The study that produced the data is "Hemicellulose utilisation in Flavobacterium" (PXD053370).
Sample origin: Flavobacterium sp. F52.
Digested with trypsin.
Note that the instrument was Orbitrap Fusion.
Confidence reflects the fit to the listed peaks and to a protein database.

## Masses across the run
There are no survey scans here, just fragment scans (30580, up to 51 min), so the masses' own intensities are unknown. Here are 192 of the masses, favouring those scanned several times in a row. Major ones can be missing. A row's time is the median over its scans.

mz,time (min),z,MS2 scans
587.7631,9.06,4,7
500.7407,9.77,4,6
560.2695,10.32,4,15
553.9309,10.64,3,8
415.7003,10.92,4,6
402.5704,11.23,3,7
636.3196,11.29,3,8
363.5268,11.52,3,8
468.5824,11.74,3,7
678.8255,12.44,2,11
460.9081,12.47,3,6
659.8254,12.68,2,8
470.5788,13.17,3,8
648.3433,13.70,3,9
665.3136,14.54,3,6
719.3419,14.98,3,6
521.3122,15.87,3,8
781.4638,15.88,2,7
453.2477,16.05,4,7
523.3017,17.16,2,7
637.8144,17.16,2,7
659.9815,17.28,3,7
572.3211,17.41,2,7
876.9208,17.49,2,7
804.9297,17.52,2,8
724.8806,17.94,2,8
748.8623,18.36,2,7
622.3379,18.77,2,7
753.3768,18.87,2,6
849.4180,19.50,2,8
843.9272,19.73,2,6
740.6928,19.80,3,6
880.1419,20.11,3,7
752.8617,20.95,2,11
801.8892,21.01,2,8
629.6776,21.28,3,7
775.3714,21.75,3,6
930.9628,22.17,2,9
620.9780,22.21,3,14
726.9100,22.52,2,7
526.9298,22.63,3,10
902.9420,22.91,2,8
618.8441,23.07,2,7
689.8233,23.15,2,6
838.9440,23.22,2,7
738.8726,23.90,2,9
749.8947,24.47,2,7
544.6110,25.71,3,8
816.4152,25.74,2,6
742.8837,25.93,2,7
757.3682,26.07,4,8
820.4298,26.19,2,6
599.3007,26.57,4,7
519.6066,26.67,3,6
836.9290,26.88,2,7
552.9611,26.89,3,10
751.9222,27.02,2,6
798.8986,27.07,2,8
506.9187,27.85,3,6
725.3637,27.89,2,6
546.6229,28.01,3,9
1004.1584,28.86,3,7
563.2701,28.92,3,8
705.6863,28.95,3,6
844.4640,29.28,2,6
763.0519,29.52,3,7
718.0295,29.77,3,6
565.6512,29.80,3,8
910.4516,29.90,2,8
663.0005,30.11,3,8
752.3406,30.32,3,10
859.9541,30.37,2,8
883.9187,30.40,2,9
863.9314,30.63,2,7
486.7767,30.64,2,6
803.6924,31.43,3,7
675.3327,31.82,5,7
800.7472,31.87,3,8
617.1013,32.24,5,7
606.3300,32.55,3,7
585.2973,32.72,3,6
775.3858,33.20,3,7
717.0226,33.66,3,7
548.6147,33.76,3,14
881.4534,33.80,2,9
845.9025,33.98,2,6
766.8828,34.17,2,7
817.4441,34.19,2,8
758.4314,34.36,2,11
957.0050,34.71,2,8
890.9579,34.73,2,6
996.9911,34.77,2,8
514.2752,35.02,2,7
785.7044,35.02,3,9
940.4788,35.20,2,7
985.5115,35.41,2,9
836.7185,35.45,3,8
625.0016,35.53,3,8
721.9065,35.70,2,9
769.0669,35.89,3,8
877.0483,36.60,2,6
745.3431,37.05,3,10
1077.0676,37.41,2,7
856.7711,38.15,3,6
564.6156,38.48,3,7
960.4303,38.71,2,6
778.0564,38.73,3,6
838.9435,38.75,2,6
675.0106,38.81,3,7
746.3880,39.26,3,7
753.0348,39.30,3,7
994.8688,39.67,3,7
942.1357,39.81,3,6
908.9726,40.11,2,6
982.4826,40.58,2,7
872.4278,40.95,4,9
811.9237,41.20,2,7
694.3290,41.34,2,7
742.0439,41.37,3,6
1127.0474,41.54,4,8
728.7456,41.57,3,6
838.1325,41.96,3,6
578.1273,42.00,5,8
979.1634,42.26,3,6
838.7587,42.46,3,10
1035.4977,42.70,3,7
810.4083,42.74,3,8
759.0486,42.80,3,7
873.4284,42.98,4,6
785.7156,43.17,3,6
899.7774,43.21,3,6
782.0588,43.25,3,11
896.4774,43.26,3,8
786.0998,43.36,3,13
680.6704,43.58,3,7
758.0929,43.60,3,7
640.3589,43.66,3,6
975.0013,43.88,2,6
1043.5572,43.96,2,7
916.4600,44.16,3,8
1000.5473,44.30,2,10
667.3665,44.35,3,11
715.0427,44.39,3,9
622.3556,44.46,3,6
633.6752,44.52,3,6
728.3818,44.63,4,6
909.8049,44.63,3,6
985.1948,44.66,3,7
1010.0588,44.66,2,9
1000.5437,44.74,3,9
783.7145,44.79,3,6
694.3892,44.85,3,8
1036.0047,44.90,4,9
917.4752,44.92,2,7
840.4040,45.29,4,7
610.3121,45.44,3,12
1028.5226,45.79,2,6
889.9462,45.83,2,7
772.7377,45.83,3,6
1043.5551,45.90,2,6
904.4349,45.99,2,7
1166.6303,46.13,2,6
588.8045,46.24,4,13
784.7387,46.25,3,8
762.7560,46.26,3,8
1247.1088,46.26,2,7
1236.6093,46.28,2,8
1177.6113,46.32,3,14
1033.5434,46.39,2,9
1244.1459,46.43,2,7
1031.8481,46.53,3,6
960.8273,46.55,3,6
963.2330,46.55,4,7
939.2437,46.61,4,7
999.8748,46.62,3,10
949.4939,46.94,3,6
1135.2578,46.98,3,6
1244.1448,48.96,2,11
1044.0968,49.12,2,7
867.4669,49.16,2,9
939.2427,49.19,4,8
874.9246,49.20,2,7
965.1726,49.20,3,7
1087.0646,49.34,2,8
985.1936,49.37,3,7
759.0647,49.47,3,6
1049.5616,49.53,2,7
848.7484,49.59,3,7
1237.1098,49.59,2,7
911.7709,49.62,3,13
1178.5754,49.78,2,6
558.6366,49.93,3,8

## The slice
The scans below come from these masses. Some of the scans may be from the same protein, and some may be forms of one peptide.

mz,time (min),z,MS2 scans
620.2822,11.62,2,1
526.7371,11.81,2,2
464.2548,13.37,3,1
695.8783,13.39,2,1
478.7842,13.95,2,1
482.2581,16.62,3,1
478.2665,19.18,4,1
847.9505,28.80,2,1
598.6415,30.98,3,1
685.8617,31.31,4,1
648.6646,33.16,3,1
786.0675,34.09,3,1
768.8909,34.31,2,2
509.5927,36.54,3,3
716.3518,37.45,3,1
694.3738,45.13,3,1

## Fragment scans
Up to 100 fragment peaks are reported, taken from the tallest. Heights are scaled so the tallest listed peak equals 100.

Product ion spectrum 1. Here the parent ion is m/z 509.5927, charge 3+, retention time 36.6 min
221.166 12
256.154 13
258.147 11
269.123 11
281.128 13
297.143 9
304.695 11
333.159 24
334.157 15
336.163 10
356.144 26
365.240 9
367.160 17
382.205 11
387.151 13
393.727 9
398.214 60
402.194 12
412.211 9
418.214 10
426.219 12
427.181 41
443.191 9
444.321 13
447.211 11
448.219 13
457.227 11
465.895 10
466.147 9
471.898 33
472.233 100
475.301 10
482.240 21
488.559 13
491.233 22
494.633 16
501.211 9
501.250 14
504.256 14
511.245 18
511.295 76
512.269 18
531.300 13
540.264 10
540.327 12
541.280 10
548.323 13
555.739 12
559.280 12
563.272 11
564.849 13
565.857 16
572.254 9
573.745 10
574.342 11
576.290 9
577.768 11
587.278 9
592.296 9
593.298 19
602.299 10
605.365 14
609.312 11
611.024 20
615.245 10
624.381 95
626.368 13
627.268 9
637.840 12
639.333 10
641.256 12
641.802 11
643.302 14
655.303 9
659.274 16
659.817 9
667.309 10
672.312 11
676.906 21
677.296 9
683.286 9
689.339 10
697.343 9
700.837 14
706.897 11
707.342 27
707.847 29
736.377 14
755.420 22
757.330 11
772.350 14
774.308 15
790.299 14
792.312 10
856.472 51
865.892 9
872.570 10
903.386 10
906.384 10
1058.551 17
Annotation:
256.154 → y5++
356.144 → PEE internal
398.214 → y4
427.181 → PEEA internal
471.898 → y13+++
511.295 → y5
512.269 → a5
540.264 → b5
624.381 → y6
707.342 → y13++
707.847 → y13++ iso1
755.420 → y7
772.350 → b7
856.472 → y8
903.386 → b8
1058.551 → y10
Leading candidate: IPEEAMTMILHGGK (confidence 0.99)

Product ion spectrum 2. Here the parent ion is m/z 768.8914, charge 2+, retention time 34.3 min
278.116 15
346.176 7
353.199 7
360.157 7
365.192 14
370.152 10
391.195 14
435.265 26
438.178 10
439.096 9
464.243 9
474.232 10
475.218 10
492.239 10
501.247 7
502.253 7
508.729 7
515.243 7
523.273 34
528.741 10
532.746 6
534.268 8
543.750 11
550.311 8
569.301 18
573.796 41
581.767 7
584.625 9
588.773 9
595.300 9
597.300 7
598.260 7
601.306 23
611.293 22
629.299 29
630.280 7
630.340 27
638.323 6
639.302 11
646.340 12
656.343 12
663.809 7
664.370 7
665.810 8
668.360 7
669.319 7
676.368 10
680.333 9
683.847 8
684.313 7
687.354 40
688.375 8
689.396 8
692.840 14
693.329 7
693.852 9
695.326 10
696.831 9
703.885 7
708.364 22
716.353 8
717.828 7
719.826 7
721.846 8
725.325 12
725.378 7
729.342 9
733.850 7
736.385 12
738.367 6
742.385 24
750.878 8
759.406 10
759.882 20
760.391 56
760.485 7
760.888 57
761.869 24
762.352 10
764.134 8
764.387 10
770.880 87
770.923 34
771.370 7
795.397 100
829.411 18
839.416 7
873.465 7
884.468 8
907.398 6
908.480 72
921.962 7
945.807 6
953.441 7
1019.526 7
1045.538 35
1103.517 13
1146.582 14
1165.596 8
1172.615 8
Annotation:
278.116 → b2
346.176 → y6-NH3++
391.195 → b3
435.265 → y3
474.232 → b4-H2O
475.218 → b4-NH3
492.239 → b4
523.273 → y9++
573.796 → y10++
601.306 → a5
611.293 → b5-H2O
629.299 → b5
630.340 → y11++
687.354 → y12++
708.364 → y6
742.385 → b6
759.882 → p-H2O++
795.397 → y7
829.411 → b7
908.480 → y8
1045.538 → y9
1146.582 → y10
Leading candidate: YNLTHLSTGDIFR (confidence 0.99)
Protein: Adenylate kinase (adk, A0A444VWJ2, Flavobacterium anhuiense)

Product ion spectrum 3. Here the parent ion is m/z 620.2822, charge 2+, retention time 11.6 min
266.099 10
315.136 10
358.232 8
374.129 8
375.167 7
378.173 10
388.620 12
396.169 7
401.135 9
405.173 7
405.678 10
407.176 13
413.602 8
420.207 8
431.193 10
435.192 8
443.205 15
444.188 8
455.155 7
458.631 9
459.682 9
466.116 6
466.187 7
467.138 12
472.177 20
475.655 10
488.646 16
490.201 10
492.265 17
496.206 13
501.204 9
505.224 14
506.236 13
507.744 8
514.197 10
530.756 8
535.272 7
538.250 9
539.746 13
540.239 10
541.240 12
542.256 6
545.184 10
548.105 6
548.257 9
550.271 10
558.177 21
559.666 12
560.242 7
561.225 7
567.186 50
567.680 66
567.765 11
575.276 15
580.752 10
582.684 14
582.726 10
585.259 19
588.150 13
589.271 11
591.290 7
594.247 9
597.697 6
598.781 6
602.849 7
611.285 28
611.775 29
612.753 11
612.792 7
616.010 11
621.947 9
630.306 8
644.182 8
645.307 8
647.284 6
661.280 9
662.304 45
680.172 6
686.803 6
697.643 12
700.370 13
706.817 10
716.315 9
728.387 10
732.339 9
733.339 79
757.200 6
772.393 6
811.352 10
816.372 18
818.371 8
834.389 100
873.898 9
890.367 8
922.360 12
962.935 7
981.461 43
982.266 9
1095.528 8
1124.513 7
Annotation:
490.201 → b5-NH3
539.746 → y10-NH3++
548.257 → y10++
560.242 → b6-H2O
561.225 → b6-NH3
567.765 → y11-H2O++
575.276 → y5
611.285 → p-H2O++
611.775 → p-NH3++
647.284 → b7-H2O
662.304 → y6
716.315 → y7-NH3
733.339 → y7
816.372 → y8-H2O
834.389 → y8
890.367 → b9-NH3
981.461 → y9
1095.528 → y10
Leading candidate: SGNFTASNQGEK (confidence 0.99)
Protein: Soluble aldose sugar dehydrogenase YliI (yliI_2, A0AAC9GK20, Flavobacterium anhuiense)
Probably mixed in: NAGYTSVM[Oxidation]SHR [z=2] - b6 594.247, y5 645.307, y6 732.339, y10 1124.513

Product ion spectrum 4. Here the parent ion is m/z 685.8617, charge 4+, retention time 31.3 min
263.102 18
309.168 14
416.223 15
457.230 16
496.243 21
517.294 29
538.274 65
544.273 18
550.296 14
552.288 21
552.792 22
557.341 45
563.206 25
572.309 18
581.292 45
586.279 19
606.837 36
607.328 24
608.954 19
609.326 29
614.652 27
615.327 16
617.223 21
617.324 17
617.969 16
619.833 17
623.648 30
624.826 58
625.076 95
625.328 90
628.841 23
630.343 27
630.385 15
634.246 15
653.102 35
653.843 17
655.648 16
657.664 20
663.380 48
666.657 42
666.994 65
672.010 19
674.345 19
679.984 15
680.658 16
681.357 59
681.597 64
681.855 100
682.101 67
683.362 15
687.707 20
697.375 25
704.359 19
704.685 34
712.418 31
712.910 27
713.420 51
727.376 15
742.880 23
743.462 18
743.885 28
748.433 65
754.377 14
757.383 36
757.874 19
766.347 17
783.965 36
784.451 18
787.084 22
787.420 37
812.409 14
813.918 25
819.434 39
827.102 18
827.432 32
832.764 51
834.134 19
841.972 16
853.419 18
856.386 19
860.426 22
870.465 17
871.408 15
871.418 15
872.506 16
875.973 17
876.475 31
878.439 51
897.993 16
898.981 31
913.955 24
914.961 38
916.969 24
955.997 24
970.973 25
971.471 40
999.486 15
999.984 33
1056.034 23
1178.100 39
Annotation:
517.294 → y4
538.274 → b13+++
552.288 → b9++
552.792 → b9++ iso1
619.833 → y10-H2O++
623.648 → b15+++
624.826 → y20++++
625.076 → y20++++ iso1
625.328 → y20++++ iso2
628.841 → y10++
630.385 → y5
653.102 → y21++++
666.657 → b16+++
666.994 → b16+++ iso1
674.345 → b11++
681.357 → p-H2O++++
681.597 → p-NH3++++
697.375 → y11++
704.359 → b17+++
742.880 → b12++
743.462 → y6
754.377 → y12-NH3++
787.084 → y19+++
787.420 → y19+++ iso1
819.434 → y13++
832.764 → y20+++
853.419 → b7
870.465 → y21+++
872.506 → y7
875.973 → y14++
876.475 → y14++ iso1
999.486 → b16++
999.984 → b16++ iso1
1056.034 → b17++
Leading candidate: MIHDKIDHLIMHQQQELIEIQK (confidence 0.99)

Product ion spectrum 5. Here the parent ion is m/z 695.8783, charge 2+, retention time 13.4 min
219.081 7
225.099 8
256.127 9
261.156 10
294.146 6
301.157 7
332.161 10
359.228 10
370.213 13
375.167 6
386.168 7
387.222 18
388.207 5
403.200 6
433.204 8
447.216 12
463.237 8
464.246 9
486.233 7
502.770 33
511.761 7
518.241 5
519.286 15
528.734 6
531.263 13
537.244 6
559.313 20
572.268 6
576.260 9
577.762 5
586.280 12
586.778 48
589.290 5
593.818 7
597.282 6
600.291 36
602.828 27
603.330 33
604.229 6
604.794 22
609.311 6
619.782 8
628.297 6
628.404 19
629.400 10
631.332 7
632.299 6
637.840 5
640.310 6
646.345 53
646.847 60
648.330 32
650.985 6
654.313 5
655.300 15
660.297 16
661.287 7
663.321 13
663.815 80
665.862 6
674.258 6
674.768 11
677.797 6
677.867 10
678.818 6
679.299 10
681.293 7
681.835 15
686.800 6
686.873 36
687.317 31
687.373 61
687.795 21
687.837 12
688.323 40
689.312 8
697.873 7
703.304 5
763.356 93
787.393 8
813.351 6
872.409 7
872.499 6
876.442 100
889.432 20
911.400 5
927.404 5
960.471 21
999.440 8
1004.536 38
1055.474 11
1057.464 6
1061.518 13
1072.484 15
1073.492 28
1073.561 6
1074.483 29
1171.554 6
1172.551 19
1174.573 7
Annotation:
256.127 → b3-H2O
359.228 → a4
387.222 → b4
502.770 → y8++
519.286 → y4
559.313 → y9++
593.818 → y10-H2O++
602.828 → y10++
603.330 → y10++ iso1
628.404 → b6
646.345 → y11++
646.847 → y11++ iso1
648.330 → y5
686.873 → p-H2O++
763.356 → y6
876.442 → y7
1004.536 → y8
Leading candidate: VSSIKIDEESKR (confidence 0.99)

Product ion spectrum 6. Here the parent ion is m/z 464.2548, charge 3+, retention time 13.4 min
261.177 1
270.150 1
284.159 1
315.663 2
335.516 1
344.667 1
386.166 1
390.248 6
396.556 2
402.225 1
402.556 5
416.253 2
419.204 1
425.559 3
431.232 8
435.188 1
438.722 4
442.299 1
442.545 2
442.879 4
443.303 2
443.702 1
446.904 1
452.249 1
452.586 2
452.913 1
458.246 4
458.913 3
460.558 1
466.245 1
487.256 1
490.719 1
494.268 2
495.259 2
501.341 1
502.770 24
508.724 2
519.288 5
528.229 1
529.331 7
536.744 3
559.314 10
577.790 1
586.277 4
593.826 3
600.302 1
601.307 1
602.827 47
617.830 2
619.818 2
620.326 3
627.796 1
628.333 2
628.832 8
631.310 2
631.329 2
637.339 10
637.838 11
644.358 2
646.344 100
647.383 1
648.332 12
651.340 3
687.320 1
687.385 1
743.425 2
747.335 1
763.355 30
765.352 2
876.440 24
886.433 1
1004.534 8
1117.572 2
Same neutral mass as scan 5, at another charge and at about the same time. Recurring here: that scan's y5, y6, y7, y8, y8++, y9++, y10++ and y11++.
Annotation:
315.663 → y5-H2O++
390.248 → y3
431.232 → y11+++
438.722 → y7++
442.299 → SIKI internal
458.246 → p-H2O+++
502.770 → y8++
519.288 → y4
559.314 → y9++
593.826 → y10-H2O++
600.302 → b11-NH3++
602.827 → y10++
631.310 → y5-NH3
637.339 → y11-H2O++
637.838 → y11-NH3++
646.344 → y11++
648.332 → y5
743.425 → b7
763.355 → y6
876.440 → y7
1004.534 → y8
Leading candidate: VSSIKIDEESKR (confidence 0.99)

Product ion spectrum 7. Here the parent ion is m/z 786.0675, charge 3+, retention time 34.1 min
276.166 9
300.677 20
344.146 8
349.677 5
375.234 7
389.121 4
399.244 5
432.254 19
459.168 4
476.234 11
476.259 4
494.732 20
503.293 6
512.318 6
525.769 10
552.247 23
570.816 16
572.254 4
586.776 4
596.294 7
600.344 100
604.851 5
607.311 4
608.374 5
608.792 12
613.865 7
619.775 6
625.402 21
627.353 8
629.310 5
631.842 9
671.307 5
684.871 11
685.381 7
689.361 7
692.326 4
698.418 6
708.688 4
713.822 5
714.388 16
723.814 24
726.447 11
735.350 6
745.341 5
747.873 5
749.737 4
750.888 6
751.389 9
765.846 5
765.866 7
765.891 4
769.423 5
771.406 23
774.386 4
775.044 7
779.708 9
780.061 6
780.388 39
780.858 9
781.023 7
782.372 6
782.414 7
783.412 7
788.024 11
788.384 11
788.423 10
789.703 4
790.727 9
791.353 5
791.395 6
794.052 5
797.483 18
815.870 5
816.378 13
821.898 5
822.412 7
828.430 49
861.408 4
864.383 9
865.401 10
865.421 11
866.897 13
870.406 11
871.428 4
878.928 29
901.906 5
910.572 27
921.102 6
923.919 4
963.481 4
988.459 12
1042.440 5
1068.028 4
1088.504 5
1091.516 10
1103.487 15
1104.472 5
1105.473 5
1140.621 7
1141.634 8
Annotation: no ion series assigned
Leading candidate: not identified

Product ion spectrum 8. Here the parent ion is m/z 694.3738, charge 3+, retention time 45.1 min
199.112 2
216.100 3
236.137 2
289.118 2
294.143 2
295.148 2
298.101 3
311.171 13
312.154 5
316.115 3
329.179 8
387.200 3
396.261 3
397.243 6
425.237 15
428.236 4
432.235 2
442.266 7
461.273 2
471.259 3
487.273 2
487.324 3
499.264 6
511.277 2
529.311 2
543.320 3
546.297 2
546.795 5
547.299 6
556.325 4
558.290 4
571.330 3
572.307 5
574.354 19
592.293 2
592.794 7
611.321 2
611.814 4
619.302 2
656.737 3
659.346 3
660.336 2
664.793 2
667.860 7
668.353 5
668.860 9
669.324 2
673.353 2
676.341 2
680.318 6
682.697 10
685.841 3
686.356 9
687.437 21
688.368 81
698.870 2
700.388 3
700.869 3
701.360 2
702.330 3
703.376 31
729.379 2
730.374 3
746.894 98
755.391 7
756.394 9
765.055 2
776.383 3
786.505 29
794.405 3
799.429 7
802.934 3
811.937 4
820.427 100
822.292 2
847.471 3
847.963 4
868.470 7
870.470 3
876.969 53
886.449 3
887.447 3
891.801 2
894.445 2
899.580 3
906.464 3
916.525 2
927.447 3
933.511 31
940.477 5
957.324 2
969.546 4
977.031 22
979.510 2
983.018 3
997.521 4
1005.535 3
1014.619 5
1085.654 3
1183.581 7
Annotation:
216.100 → b2
311.171 → b3-H2O
312.154 → b3-NH3
329.179 → b3
425.237 → b4-NH3
428.236 → y3-NH3
442.266 → b4
461.273 → SLLF internal
511.277 → y8++
546.795 → y9++
547.299 → y9++ iso1
571.330 → b5-H2O
572.307 → b5-NH3
611.321 → y10++
659.346 → b6-NH3
667.860 → y11++
688.368 → p-H2O+++
703.376 → y12++
729.379 → b7-H2O
730.374 → b7-NH3
746.894 → y13++
820.427 → y14++
868.470 → y15-NH3++
876.969 → y15++
933.511 → y16++
977.031 → y17++
Leading candidate: QSLLFSALEAVSYNINRR (confidence 0.99)
Probably mixed in: SKEELIGEIIGLLQSPAQR [z=3] - y6 686.356, b6 700.388, b8 886.449, y9 969.546

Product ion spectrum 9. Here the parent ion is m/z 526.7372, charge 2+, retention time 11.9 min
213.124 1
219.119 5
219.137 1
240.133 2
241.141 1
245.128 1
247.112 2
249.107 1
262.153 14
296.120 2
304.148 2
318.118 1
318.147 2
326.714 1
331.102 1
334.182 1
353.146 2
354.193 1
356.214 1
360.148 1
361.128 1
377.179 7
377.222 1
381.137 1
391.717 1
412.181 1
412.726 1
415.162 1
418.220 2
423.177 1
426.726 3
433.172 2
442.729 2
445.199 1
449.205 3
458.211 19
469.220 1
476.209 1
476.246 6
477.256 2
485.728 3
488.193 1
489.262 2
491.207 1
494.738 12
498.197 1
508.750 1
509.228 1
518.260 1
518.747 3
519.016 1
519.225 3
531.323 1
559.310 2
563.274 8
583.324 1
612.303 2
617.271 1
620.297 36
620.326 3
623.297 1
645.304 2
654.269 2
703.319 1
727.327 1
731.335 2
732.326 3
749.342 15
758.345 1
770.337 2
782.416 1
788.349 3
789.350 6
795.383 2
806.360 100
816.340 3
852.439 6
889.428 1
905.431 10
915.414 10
Annotation:
219.119 → a2
240.133 → b3-CH4SO
245.128 → y2-NH3
247.112 → b2
262.153 → y2
360.148 → y3-NH3
377.179 → y3
415.162 → b4-H2O
433.172 → b4
476.246 → y4
494.738 → p-CH4SO++
563.274 → y5
620.297 → y6
727.327 → b8-CH4SO
731.335 → y7-H2O
732.326 → y7-NH3
749.342 → y7
788.349 → y8-H2O
789.350 → y8-NH3
806.360 → y8
905.431 → y9
Leading candidate: M[Oxidation]VGEGSVDSR (confidence 0.99)

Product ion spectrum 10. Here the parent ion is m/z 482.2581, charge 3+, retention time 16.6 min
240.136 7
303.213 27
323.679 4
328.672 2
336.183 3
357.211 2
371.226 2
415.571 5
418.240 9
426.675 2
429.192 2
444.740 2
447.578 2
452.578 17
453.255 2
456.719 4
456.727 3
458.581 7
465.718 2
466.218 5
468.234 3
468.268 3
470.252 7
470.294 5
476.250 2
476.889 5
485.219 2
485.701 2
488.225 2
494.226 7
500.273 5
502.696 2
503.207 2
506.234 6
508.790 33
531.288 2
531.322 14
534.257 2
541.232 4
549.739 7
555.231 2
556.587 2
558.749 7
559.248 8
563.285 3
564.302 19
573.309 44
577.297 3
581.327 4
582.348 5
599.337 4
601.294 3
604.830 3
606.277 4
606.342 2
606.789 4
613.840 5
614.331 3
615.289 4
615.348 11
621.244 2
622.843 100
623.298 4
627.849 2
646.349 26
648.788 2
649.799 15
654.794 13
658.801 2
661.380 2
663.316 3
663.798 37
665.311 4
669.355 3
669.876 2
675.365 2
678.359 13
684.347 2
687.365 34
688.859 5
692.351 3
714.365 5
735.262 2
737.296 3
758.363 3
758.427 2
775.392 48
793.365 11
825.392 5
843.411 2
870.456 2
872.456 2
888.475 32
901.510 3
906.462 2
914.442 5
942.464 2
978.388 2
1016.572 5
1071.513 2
Annotation:
303.213 → y2
323.679 → y5++
357.211 → VEK internal
371.226 → EKI internal
418.240 → y3
429.192 → b4
444.740 → y7++
458.581 → y11+++
470.294 → VEKI internal
476.250 → p-H2O+++
500.273 → y8-NH3++
508.790 → y8++
531.322 → y4
564.302 → y9-H2O++
573.309 → y9++
613.840 → y10-H2O++
614.331 → y10-NH3++
622.843 → y10++
646.349 → y5
678.359 → y11-H2O++
687.365 → y11++
758.363 → y6-NH3
775.392 → y6
888.475 → y7
914.442 → b8
1016.572 → y8
Leading candidate: AEVEKIEDIDKR (confidence 0.99)

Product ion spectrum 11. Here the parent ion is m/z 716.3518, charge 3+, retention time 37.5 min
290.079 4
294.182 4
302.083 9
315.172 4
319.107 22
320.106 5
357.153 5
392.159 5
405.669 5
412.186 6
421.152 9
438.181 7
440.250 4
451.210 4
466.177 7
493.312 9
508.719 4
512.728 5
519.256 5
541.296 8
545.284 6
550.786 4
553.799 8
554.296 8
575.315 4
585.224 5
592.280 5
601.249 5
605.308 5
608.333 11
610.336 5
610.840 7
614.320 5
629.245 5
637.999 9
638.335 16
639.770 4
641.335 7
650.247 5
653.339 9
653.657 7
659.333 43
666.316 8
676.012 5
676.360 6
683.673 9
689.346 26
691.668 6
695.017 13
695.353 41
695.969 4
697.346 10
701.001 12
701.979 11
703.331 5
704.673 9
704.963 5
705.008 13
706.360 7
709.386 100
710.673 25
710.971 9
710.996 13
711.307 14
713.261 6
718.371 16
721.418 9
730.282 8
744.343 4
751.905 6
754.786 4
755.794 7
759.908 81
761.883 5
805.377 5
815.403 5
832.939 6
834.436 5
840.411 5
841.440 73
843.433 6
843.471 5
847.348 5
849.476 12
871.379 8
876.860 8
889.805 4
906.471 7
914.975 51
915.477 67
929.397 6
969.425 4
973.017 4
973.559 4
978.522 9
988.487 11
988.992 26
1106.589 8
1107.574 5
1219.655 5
Annotation:
302.083 → b3-NH3
319.107 → b3
412.186 → FYT internal
438.181 → a4
440.250 → PTIQ internal
466.177 → b4
493.312 → y4
545.284 → y9-NH3++
553.799 → y9++
554.296 → y9++ iso1
608.333 → y5
610.336 → y10++
610.840 → y10++ iso1
629.245 → b5
659.333 → y16+++
695.017 → p-CH4SO+++
697.346 → y17+++
709.386 → y12++
710.673 → p-NH3+++
713.261 → b6-NH3
721.418 → y6
730.282 → b6
759.908 → y13++
832.939 → y14-NH3++
841.440 → y14++
849.476 → y7
906.471 → y15-NH3++
914.975 → y15++
915.477 → y15++ iso1
978.522 → y8
988.487 → y16++
1106.589 → y9
1219.655 → y10
Leading candidate: GNM[Oxidation]FYTPTIQEQIDAFKK (confidence 0.99)

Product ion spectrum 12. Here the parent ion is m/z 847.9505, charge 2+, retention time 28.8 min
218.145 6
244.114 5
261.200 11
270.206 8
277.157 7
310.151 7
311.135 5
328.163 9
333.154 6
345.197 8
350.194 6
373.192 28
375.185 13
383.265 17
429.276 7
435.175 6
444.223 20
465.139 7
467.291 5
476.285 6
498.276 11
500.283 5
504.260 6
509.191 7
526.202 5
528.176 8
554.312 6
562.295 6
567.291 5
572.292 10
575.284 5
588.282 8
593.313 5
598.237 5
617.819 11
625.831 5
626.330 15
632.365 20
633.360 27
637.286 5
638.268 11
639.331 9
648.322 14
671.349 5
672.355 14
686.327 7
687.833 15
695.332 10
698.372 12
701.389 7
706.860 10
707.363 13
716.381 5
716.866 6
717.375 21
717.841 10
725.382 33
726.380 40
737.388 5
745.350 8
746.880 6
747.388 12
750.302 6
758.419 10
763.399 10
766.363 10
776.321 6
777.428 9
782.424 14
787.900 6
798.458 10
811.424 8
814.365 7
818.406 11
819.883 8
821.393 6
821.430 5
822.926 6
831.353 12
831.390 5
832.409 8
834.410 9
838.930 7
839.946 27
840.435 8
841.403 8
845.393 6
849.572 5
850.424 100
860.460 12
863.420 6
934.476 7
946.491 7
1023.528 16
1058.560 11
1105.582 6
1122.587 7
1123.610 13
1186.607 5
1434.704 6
Annotation: no ion series assigned
Leading candidate: no peptide assigned

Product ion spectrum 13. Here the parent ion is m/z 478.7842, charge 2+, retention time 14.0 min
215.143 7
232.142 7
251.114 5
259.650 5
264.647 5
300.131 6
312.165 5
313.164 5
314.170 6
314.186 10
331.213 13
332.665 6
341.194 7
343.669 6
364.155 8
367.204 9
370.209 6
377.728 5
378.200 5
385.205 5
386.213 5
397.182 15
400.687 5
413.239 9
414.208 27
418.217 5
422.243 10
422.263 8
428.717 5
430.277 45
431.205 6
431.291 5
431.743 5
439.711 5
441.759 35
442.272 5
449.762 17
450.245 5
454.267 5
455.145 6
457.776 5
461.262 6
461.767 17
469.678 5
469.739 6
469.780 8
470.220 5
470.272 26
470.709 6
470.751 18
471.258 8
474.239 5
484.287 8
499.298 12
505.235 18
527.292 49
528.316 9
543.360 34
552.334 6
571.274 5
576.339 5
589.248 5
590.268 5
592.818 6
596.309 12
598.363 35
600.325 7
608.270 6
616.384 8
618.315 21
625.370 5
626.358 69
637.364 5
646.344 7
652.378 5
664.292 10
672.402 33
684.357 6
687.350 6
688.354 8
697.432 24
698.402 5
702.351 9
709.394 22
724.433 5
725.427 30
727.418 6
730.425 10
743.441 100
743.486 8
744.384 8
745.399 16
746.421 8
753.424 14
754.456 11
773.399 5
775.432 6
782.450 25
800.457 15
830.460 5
Annotation:
232.142 → y2
314.170 → AEI internal
314.186 → y3-NH3
386.213 → a4
397.182 → b4-NH3
413.239 → AEIV internal
414.208 → b4
430.277 → y4
441.759 → y8-NH3++
469.780 → p-H2O++
470.272 → p-NH3++
499.298 → a5
527.292 → b5
543.360 → y5
598.363 → a6
626.358 → b6
672.402 → y6
697.432 → a7
725.427 → b7
743.441 → y7
754.456 → a8
782.450 → b8
Leading candidate: GRAEIVVGR (confidence 0.99)

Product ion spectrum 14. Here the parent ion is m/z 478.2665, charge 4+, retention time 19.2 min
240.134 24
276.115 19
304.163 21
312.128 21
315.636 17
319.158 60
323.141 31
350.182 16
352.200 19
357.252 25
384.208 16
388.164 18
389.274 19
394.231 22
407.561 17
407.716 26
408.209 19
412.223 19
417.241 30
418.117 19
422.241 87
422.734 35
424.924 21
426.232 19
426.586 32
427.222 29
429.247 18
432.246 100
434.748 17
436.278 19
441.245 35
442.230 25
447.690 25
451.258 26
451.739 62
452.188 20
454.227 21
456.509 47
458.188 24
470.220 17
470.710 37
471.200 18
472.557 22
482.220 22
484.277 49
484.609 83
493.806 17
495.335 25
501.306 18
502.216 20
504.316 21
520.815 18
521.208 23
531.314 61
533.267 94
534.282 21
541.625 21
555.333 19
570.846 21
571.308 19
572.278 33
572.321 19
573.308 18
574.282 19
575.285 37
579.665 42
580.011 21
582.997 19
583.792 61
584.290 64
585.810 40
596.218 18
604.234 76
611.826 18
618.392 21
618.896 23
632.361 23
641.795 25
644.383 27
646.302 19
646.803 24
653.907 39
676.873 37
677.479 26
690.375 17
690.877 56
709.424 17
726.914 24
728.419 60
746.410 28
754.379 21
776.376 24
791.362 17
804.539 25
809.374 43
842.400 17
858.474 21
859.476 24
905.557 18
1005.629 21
Annotation:
312.128 → b3
319.158 → y3
432.246 → y4
434.748 → y15++++
436.278 → y12+++
456.509 → y16++++
504.316 → y9-H2O++
531.314 → y5
604.234 → b5
618.392 → y11++
618.896 → y11++ iso1
653.907 → y12++
690.375 → b12++
709.424 → y13-H2O++
859.476 → y15-H2O++
Leading candidate: SSHYEAPIRKPLVIGDK (confidence 0.90)
Protein: Polysulfide reductase NrfD (NU08_3810, A0A444VV44, Flavobacterium anhuiense)

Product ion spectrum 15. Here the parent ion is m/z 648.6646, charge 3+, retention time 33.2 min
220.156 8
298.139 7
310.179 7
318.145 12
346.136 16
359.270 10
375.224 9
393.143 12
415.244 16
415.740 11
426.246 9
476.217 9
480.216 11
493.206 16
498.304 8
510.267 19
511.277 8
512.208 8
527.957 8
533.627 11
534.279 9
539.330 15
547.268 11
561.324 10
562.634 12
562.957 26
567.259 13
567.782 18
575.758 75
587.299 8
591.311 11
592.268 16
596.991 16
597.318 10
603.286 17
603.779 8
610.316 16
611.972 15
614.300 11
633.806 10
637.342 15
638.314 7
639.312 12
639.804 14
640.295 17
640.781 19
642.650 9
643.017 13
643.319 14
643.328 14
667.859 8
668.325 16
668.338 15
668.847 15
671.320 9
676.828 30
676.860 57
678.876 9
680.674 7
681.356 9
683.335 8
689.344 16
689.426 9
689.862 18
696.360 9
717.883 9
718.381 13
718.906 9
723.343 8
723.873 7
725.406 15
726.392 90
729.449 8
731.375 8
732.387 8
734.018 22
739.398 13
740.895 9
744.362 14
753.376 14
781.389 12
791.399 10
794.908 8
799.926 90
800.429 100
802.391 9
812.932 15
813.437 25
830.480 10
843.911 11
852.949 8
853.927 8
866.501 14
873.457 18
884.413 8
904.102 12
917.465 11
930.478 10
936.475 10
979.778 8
Annotation:
318.145 → a3
346.136 → b3
359.270 → y3
493.206 → b4
592.268 → b5
642.650 → p-H2O+++
667.859 → y11-H2O++
668.338 → y11-NH3++
676.860 → y11++
717.883 → y12-NH3++
718.381 → y12-NH3++ iso1
726.392 → y12++
729.449 → y6
791.399 → y13-NH3++
799.926 → y13++
800.429 → y13++ iso1
866.501 → y7
873.457 → y14++
Leading candidate: [Delta:H(2)C(2)]-DGFFVNDEKHQLEVIK (confidence 0.35); something unlisted (confidence 0.65)
Protein: Bacillithiol biosynthesis deacetylase BshB1 (SAMN02927916_2722, A0ABY0LTK0, Flavobacterium anhuiense), if the peptide is right

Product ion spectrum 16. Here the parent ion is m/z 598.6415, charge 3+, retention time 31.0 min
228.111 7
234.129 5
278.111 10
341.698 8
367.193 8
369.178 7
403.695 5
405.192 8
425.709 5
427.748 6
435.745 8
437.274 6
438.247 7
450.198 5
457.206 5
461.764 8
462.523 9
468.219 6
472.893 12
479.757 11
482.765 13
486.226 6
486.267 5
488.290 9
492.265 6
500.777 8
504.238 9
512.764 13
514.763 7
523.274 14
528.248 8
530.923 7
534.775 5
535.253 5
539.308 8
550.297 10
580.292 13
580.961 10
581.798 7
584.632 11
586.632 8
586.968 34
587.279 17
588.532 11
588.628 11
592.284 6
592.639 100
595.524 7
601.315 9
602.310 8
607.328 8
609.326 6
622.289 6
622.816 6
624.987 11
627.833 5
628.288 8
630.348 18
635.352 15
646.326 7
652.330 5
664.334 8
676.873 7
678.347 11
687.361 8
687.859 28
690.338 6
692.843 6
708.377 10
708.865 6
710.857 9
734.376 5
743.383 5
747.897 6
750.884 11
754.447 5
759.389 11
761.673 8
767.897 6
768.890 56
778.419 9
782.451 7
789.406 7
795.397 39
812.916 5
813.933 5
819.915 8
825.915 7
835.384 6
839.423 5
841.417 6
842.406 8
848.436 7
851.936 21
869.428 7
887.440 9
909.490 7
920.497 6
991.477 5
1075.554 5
Against scan 2, the neutral mass is about 257.13 Da heavier. Recurring here: scan 2's y6, y7, y9++, y11++ and y12++. Shifted by that mass: that scan's b2 to 535.253 (b4 here).
Annotation:
514.763 → y9-NH3++
523.274 → y9++
534.775 → b9-H2O++
535.253 → b4
550.297 → y4
592.639 → p-H2O+++
607.328 → y5
622.816 → b11++
630.348 → y11++
678.347 → y12-H2O++
687.361 → y12++
708.377 → y6
768.890 → y13++
795.397 → y7
869.428 → b7-NH3
Leading candidate: EKYNLTHLSTGDIFR (confidence 0.99)
Protein: Adenylate kinase (adk, A0A444VWJ2, Flavobacterium anhuiense)

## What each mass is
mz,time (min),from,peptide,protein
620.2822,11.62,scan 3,SGNFTASNQGEK,Soluble aldose sugar dehydrogenase YliI (A0AAC9GK20)
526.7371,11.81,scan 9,M[Oxidation]VGEGSVDSR,-
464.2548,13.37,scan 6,VSSIKIDEESKR,-
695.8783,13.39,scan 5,VSSIKIDEESKR,-
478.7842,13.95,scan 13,GRAEIVVGR,-
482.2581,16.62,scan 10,AEVEKIEDIDKR,-
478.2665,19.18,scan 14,SSHYEAPIRKPLVIGDK,Polysulfide reductase NrfD (A0A444VV44)
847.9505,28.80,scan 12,unknown,-
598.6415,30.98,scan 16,EKYNLTHLSTGDIFR,adk
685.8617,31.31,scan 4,MIHDKIDHLIMHQQQELIEIQK,-
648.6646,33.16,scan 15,[Delta:H(2)C(2)]-DGFFVNDEKHQLEVIK (only a guess),"Bacillithiol biosynthesis deacetylase BshB1 (A0ABY0LTK0), if the peptide is right"
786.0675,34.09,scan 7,unknown,-
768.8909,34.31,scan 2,YNLTHLSTGDIFR,adk
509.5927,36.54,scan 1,IPEEAMTMILHGGK,-
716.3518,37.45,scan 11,GNM[Oxidation]FYTPTIQEQIDAFKK,-
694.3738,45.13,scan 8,QSLLFSALEAVSYNINRR,-

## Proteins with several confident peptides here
- Scans 2 and 16: 2 peptides of Adenylate kinase (adk, A0A444VWJ2, Flavobacterium anhuiense). These scans cover residues 23-37 of its 190 residues.